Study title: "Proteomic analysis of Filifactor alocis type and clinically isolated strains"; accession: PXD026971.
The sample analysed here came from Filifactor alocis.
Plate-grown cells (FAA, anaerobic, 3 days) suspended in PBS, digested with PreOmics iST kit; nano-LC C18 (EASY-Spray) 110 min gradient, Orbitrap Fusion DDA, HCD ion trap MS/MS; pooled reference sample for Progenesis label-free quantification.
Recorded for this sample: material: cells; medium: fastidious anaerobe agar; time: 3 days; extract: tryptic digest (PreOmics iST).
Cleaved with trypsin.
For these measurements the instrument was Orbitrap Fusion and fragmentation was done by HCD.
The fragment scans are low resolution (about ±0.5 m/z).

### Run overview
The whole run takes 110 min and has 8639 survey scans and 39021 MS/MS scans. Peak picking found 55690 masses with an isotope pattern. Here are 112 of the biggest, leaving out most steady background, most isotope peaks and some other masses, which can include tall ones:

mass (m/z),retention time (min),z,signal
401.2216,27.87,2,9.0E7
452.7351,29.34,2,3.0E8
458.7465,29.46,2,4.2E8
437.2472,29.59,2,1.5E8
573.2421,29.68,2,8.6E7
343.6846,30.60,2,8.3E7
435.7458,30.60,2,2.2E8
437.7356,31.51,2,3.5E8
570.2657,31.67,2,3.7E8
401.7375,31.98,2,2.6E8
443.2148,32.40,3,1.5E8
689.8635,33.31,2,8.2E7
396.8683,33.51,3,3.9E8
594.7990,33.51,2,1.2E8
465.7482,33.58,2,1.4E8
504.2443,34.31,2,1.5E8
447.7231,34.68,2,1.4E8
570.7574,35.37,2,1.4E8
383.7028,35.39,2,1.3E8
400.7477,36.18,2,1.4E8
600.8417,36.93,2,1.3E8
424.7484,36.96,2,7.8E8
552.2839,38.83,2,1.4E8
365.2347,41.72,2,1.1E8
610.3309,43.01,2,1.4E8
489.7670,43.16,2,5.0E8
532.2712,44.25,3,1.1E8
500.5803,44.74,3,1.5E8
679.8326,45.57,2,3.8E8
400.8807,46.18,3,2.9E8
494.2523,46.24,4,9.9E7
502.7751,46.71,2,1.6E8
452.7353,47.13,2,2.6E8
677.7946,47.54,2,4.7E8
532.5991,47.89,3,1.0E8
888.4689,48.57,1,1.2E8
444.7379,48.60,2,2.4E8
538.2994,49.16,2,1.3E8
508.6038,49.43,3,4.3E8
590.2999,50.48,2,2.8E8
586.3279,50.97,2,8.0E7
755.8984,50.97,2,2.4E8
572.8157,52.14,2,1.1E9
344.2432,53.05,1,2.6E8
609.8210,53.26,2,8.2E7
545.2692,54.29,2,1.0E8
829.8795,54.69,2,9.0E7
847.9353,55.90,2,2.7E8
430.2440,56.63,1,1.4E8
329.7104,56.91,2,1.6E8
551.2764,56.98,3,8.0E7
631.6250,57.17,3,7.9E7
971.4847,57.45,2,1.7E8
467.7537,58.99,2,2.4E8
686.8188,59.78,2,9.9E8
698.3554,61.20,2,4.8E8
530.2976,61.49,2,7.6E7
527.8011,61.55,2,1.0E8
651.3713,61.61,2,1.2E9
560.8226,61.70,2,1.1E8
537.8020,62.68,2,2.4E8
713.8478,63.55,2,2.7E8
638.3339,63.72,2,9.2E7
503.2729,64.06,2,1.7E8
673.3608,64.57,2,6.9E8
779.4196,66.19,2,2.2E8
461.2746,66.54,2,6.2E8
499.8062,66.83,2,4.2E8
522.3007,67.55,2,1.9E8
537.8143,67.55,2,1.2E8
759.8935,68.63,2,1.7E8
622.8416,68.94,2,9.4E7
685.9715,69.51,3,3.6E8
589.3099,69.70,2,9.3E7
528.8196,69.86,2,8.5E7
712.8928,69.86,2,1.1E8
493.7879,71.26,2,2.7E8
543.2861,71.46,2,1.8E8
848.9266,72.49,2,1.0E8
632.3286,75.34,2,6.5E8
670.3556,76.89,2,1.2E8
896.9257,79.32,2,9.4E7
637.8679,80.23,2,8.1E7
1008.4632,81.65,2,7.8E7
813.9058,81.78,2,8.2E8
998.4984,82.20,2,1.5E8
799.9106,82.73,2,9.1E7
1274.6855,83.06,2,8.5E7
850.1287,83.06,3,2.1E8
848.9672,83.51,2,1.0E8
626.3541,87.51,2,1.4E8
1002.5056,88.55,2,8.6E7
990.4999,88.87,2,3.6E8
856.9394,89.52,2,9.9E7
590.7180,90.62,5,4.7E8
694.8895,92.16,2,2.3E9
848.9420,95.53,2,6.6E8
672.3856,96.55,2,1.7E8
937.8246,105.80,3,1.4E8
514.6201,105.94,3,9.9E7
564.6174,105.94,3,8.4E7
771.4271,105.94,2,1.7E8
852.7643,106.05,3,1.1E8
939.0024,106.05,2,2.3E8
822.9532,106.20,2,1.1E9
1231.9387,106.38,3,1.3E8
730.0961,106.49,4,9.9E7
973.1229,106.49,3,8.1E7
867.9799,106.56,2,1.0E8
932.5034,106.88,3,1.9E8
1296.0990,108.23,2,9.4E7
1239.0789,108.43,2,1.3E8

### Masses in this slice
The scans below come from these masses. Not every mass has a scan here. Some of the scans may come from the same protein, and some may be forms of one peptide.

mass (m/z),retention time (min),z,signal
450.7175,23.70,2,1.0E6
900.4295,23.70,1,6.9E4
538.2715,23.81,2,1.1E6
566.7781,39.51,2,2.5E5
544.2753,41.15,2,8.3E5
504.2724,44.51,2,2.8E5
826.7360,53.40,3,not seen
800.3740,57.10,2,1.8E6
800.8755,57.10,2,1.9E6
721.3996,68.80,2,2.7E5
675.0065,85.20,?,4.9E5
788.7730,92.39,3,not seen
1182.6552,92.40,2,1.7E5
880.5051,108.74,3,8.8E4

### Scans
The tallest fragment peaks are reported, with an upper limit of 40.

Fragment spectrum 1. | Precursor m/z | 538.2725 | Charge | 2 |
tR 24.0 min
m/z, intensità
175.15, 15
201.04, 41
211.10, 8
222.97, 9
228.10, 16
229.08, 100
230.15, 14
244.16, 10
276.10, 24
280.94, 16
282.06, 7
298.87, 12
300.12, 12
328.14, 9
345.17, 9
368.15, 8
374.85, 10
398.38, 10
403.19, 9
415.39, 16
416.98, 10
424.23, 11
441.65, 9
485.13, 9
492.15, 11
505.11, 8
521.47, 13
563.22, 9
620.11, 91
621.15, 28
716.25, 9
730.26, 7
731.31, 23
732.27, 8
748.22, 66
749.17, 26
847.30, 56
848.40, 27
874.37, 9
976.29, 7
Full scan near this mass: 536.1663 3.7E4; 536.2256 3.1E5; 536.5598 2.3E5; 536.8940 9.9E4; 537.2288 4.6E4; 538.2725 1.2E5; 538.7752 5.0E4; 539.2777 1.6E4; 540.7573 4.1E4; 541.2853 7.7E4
Putative peptide: VEVQGASETR (secure)
Interpreted peaks: 175.15: y_1, 201.04: a_2, 211.10: b_2-18, 229.08: b_2, 276.10: y_2, 300.12: a_3, 328.14: b_3, 374.85: y_7^2, 424.23: y_8^2, 492.15: y_4, 563.22: y_5, 620.11: y_6, 621.15: y_6+i, 730.26: y_7-18, 731.31: y_7-17, 732.27: y_7-17+i, 748.22: y_7, 749.17: y_7+i, 847.30: y_8, 848.40: y_8+i, 976.29: y_9

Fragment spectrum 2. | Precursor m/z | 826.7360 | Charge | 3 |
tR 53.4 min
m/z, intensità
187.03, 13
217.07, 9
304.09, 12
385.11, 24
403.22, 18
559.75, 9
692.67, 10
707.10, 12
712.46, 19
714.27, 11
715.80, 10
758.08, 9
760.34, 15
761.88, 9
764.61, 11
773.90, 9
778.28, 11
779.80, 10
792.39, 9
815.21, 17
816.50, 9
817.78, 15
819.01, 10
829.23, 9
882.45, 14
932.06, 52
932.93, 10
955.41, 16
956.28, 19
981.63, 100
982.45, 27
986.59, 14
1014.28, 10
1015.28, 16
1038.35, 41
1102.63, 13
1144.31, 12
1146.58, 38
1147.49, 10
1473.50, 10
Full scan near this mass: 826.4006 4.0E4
Putative peptide: GESEIVVEDRDGHVYTLQESSK isolated at M+1 (secure)
Interpreted peaks: 187.03: b_2, 217.07: y_2-17, 304.09: y_3-17, 385.11: b_4-18, 403.22: b_4, 692.67: y_18^3, 712.46: b_13^2, 714.27: b_7, 760.34: y_13^2, 761.88: b_14^2, 764.61: y_20^3, 792.39: y_7, 817.78: y_14^2, 882.45: y_15^2, 932.06: y_16^2, 955.41: y_8, 981.63: y_17^2, 1014.28: b_18^2, 1038.35: y_18^2, 1102.63: y_19^2

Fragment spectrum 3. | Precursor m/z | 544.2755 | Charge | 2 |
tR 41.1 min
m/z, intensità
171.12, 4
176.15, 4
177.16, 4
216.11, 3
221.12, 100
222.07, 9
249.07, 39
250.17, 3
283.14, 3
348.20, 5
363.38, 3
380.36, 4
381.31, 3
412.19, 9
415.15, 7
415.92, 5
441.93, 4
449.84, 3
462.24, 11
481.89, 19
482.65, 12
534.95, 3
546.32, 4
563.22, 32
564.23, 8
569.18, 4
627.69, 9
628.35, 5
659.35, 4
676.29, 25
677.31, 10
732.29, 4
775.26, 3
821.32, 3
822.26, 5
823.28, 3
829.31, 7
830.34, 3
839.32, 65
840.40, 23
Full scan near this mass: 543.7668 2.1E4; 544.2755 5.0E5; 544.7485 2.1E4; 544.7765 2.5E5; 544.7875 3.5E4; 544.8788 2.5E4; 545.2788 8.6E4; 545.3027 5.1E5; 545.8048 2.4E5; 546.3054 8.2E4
Putative peptide: TFYITNNSK (secure)
Interpreted peaks: 216.11: y_2-18, 221.12: a_2, 249.07: b_2, 348.20: y_3, 412.19: b_3, 462.24: y_4, 546.32: y_5-17, 563.22: y_5, 564.23: y_5+i, 659.35: y_6-17, 676.29: y_6, 677.31: y_6+i, 821.32: y_7-18, 822.26: y_7-17, 823.28: y_7-17+i, 839.32: y_7, 840.40: y_7+i

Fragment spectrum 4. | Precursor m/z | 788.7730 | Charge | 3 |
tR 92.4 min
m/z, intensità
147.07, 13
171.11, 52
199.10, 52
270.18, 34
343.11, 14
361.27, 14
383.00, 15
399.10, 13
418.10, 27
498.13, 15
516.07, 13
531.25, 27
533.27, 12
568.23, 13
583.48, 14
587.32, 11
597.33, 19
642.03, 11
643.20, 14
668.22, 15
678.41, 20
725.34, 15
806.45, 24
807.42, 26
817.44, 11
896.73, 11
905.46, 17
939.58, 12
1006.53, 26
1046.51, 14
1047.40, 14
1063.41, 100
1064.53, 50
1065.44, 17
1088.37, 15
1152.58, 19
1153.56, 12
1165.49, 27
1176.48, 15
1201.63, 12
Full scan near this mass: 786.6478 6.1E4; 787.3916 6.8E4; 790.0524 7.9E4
Putative peptide: VVALDVTTGGTSSIGTVQFIGTIK (secure)
Interpreted peaks: 147.07: y_1, 171.11: a_2, 199.10: b_2, 270.18: b_3, 343.11: y_3-18, 361.27: y_3, 383.00: b_4, 418.10: y_4, 498.13: b_5, 531.25: y_5, 597.33: b_6, 678.41: y_6, 806.45: y_7, 905.46: y_8, 1006.53: y_9, 1046.51: y_10-17, 1063.41: y_10, 1064.53: y_10+i, 1176.48: y_11

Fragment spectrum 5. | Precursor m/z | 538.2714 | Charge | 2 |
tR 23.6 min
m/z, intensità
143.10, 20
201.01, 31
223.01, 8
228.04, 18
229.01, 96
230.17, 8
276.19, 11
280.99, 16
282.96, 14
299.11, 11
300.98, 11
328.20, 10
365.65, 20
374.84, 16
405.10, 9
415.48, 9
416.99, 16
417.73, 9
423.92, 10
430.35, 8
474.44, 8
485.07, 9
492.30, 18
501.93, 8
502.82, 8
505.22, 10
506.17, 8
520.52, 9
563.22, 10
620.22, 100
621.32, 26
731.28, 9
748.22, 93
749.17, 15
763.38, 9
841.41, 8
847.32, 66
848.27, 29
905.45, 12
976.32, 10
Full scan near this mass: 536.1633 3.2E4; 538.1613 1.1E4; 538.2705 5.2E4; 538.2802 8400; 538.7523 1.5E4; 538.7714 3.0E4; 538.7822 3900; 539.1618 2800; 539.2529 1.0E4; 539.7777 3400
Same precursor as scan 1 and at about the same time. Recurring here: scan 1's y_2, y_4, y_5, y_6, y_7, y_7^2, y_8 and y_9.
Putative peptide: VEVQGASETR (secure)
Interpreted peaks: 201.01: a_2, 229.01: b_2, 276.19: y_2, 328.20: b_3, 374.84: y_7^2, 405.10: y_3, 492.30: y_4, 563.22: y_5, 620.22: y_6, 621.32: y_6+i, 731.28: y_7-17, 748.22: y_7, 749.17: y_7+i, 847.32: y_8, 848.27: y_8+i, 976.32: y_9

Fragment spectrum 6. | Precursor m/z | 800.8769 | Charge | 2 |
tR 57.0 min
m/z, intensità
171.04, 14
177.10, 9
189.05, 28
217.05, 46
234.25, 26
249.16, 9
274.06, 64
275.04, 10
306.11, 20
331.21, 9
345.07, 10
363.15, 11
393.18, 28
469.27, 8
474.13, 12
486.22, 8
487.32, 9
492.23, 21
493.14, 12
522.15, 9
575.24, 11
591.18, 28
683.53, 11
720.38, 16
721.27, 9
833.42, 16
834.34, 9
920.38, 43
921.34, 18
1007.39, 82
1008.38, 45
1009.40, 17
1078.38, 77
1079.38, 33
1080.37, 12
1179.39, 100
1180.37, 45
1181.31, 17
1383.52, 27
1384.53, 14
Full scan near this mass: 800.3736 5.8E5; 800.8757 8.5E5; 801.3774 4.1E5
Putative peptide: SEGFTASSIEVEESK isolated at M+1 (secure)
Interpreted peaks: 189.05: a_2, 217.05: b_2, 234.25: y_2, 274.06: b_3, 345.07: y_3-18, 363.15: y_3, 393.18: a_4, 474.13: y_4-18, 492.23: y_4, 522.15: b_5, 575.24: b_6-18, 591.18: y_5, 683.53: y_13-18^2, 720.38: y_6, 721.27: y_6+i, 833.42: y_7, 834.34: y_7+i, 920.38: y_8, 921.34: y_8+i, 1007.39: y_9, 1008.38: y_9+i, 1078.38: y_10, 1079.38: y_10+i, 1179.39: y_11, 1180.37: y_11+i, 1383.52: y_13, 1384.53: y_13+i

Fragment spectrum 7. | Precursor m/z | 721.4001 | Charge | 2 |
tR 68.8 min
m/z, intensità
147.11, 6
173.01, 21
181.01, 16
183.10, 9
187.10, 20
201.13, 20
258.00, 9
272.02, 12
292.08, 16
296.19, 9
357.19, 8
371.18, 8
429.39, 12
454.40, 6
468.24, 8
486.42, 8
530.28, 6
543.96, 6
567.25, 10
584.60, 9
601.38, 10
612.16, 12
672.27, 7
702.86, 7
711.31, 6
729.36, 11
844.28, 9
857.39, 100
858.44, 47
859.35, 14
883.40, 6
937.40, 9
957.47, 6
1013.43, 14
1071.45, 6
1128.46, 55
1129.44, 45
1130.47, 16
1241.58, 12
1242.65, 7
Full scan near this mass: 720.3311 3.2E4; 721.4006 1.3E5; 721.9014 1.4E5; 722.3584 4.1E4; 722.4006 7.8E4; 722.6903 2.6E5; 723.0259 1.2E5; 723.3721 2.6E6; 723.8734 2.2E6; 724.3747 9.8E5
Putative peptide: VTIDGVPANLTDVK (secure)
Interpreted peaks: 147.11: y_1, 173.01: a_2, 183.10: b_2-18, 201.13: b_2, 296.19: b_3-18, 429.39: y_8^2 or b_4, 468.24: b_5-18, 486.42: b_5, 567.25: b_6-18, 672.27: y_6-17, 857.39: y_8, 858.44: y_8+i, 1013.43: y_10, 1128.46: y_11, 1129.44: y_11+i, 1241.58: y_12, 1242.65: y_12+i

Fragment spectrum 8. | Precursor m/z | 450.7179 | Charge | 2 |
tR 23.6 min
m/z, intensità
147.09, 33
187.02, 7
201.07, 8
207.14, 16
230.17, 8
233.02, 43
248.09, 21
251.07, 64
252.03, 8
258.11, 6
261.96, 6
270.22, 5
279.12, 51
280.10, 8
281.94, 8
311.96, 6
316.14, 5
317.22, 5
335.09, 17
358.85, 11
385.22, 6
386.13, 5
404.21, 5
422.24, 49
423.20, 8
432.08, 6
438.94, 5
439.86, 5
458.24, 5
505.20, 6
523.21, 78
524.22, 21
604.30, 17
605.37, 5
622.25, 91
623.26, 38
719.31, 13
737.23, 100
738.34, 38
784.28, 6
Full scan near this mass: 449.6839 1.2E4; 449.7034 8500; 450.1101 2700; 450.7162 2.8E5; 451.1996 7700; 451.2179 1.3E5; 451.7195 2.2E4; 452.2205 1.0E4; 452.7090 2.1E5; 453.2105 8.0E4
Putative peptide: YDVTSSTK (secure)
Interpreted peaks: 147.09: y_1, 230.17: y_2-18, 248.09: y_2, 251.07: a_2, 279.12: b_2, 335.09: y_3, 404.21: y_4-18, 422.24: y_4, 423.20: y_4+i, 505.20: y_5-18, 523.21: y_5, 524.22: y_5+i, 604.30: y_6-18, 605.37: y_6-18+i, 622.25: y_6, 623.26: y_6+i, 719.31: y_7-18, 737.23: y_7, 738.34: y_7+i

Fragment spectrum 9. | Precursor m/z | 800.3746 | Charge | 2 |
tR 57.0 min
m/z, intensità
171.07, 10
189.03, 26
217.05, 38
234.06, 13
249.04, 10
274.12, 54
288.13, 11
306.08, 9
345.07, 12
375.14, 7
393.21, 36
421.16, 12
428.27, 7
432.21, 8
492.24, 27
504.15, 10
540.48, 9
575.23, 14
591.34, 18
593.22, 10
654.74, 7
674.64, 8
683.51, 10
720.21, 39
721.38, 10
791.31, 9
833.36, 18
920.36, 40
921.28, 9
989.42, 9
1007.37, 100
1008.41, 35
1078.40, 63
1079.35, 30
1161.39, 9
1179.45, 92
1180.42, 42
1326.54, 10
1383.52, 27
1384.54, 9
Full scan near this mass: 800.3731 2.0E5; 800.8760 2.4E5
Putative peptide: SEGFTASSIEVEESK (secure)
Interpreted peaks: 189.03: a_2, 217.05: b_2, 234.06: y_2, 274.12: b_3, 345.07: y_3-18, 393.21: a_4, 421.16: b_4, 492.24: y_4, 504.15: b_5-18 or y_9^2, 575.23: b_6-18, 591.34: y_5, 593.22: b_6, 654.74: y_12-18^2, 683.51: y_13-18^2, 720.21: y_6, 721.38: y_6+i, 791.31: parent-18^2, 833.36: y_7, 920.36: y_8, 921.28: y_8+i, 989.42: y_9-18, 1007.37: y_9, 1008.41: y_9+i, 1078.40: y_10, 1079.35: y_10+i, 1161.39: y_11-18, 1179.45: y_11, 1180.42: y_11+i, 1326.54: y_12, 1383.52: y_13, 1384.54: y_13+i

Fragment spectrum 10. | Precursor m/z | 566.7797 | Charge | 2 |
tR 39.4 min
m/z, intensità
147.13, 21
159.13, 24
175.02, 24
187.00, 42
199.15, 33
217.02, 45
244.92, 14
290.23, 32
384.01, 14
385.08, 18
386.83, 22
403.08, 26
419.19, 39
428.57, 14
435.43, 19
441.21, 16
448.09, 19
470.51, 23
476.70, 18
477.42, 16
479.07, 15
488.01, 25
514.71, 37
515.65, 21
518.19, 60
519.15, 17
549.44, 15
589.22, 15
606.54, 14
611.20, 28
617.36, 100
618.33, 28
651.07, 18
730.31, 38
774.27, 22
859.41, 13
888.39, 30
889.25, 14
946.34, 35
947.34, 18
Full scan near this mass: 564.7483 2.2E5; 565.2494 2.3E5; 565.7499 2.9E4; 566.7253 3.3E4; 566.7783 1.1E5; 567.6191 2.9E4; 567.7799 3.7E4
Putative peptide: GESEIVVEDR (secure)
Interpreted peaks: 159.13: a_2, 175.02: y_1, 187.00: b_2, 290.23: y_2, 385.08: b_4-18, 403.08: b_4, 419.19: y_3, 518.19: y_4, 519.15: y_4+i, 617.36: y_5, 618.33: y_5+i, 730.31: y_6, 859.41: y_7, 946.34: y_8, 947.34: y_8+i

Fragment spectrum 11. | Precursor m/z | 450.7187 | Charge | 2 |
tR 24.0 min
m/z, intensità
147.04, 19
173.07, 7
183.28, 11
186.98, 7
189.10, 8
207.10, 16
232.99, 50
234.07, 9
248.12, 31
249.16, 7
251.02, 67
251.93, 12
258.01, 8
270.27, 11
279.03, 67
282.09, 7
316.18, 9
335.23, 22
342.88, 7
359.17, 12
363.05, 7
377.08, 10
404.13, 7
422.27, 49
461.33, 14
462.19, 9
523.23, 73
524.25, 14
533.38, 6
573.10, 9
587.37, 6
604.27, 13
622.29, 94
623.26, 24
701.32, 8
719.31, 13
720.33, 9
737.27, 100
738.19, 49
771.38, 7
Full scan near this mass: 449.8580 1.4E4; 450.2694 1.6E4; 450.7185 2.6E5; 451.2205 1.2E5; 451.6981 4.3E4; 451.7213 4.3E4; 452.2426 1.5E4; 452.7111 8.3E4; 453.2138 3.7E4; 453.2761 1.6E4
The same precursor as scan 8 and at about the same time. Shared peaks include that scan's b_2, y_1, y_2, y_3, y_4, y_5, y_6 and y_7.
Putative peptide: YDVTSSTK (secure)
Interpreted peaks: 147.04: y_1, 248.12: y_2, 251.02: a_2, 279.03: b_2, 335.23: y_3, 404.13: y_4-18, 422.27: y_4, 523.23: y_5, 524.25: y_5+i, 604.27: y_6-18, 622.29: y_6, 623.26: y_6+i, 719.31: y_7-18, 737.27: y_7, 738.19: y_7+i

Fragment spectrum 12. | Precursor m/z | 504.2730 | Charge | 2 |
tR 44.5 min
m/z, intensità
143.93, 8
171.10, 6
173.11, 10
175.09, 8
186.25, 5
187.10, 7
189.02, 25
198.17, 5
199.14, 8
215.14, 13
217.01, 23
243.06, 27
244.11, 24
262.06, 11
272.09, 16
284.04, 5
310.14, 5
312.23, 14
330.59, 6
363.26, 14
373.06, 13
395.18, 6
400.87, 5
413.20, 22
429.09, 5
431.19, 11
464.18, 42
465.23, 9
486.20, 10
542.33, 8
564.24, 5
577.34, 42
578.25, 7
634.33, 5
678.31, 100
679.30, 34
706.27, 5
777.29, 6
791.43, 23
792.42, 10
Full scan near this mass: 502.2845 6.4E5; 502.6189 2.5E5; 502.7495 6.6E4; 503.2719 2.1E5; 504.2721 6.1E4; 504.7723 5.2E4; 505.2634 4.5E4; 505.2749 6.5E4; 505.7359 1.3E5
Putative peptide: DTITITTSR (secure)
Interpreted peaks: 175.09: y_1, 189.02: a_2, 199.14: b_2-18, 217.01: b_2, 262.06: y_2, 312.23: b_3-18, 363.26: y_3, 413.20: b_4-18, 431.19: b_4, 464.18: y_4, 465.23: y_4+i, 577.34: y_5, 578.25: y_5+i, 678.31: y_6, 679.30: y_6+i, 791.43: y_7, 792.42: y_7+i

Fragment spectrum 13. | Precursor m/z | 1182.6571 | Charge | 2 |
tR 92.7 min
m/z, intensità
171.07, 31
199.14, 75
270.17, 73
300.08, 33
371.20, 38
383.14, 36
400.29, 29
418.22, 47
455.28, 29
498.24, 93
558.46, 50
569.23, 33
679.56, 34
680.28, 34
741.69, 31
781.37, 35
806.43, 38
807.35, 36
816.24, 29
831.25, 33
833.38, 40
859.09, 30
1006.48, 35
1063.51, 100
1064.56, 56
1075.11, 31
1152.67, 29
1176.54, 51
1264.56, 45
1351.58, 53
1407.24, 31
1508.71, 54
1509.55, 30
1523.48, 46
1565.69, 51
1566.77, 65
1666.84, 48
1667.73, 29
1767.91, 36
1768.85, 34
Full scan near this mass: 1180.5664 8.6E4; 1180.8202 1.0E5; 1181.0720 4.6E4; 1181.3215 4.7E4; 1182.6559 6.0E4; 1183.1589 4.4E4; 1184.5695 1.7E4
The same neutral mass as scan 4, in a different charge state and at about the same time. Recurring here: that scan's b_3, b_4, b_5, y_4, y_7, y_9, y_10 and y_11.
Putative peptide: VVALDVTTGGTSSIGTVQFIGTIK (secure)
Interpreted peaks: 171.07: a_2, 199.14: b_2, 270.17: b_3, 383.14: b_4, 400.29: y_4-18, 418.22: y_4, 498.24: b_5, 680.28: b_7-18, 781.37: b_8-18, 806.43: y_7, 1006.48: y_9, 1063.51: y_10, 1064.56: y_10+i, 1176.54: y_11, 1508.71: y_15, 1509.55: y_15+i, 1565.69: y_16, 1666.84: y_17, 1667.73: y_17+i, 1767.91: y_18, 1768.85: y_18+i

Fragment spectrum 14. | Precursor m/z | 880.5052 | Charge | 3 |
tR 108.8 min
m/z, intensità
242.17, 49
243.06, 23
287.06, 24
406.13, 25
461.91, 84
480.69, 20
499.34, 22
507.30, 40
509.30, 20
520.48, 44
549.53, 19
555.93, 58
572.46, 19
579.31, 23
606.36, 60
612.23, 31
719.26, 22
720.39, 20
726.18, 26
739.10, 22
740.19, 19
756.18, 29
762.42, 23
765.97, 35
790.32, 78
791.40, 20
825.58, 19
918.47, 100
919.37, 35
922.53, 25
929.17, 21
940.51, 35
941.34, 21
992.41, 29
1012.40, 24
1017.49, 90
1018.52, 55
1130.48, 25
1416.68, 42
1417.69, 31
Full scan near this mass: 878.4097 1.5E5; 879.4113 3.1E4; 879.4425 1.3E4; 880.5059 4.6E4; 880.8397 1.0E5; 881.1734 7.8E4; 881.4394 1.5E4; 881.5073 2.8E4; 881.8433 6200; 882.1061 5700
Putative peptide: LQLGQSITVVAIGNDIVQAIVTTASK (probable)
Interpreted peaks: 242.17: b_2, 287.06: y_3-18, 406.13: y_4, 507.30: y_5, 509.30: y_10^2, 520.48: b_10^2, 555.93: b_11^2, 606.36: y_6, 719.26: y_7, 790.32: y_8, 791.40: y_8+i, 918.47: y_9, 919.37: y_9+i, 922.53: b_9-18, 940.51: b_9, 941.34: b_9+i, 1017.49: y_10, 1018.52: y_10+i, 1130.48: y_11, 1416.68: y_14, 1417.69: y_14+i

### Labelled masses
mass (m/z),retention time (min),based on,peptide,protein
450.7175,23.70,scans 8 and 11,YDVTSSTK,SLH domain-containing protein (D6GTY1)
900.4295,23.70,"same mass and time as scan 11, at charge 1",YDVTSSTK,SLH domain-containing protein (D6GTY1)
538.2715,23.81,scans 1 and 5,VEVQGASETR,SLH domain-containing protein (D6GTY1)
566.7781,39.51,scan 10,GESEIVVEDR,SLH domain-containing protein (D6GTY1)
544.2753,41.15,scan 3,TFYITNNSK,SLH domain-containing protein (D6GTY1)
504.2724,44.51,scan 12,DTITITTSR,SLH domain-containing protein (D6GTY1)
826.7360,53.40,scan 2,GESEIVVEDRDGHVYTLQESSK isolated at M+1,SLH domain-containing protein (D6GTY1)
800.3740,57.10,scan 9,SEGFTASSIEVEESK,SLH domain-containing protein (D6GTY1)
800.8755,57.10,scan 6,SEGFTASSIEVEESK isolated at M+1,SLH domain-containing protein (D6GTY1)
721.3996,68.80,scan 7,VTIDGVPANLTDVK,SLH domain-containing protein (D6GTY1)
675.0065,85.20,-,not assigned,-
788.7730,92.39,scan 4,VVALDVTTGGTSSIGTVQFIGTIK,SLH domain-containing protein (D6GTY1)
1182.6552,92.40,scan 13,VVALDVTTGGTSSIGTVQFIGTIK,SLH domain-containing protein (D6GTY1)
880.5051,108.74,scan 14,LQLGQSITVVAIGNDIVQAIVTTASK,SLH domain-containing protein (D6GTY1)

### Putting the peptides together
- Scans 1, 2, 3, 4, 5, 6, 7, 8, 9, 10, 11, 12, 13 and 14: 10 peptides of SLH domain-containing protein (HMPREF0389_01571, D6GTY1). These scans cover residues 275-288, 302-325, 332-350, 363-388, 400-408, 414-421, 445-459 and 476-497 of its 615 residues.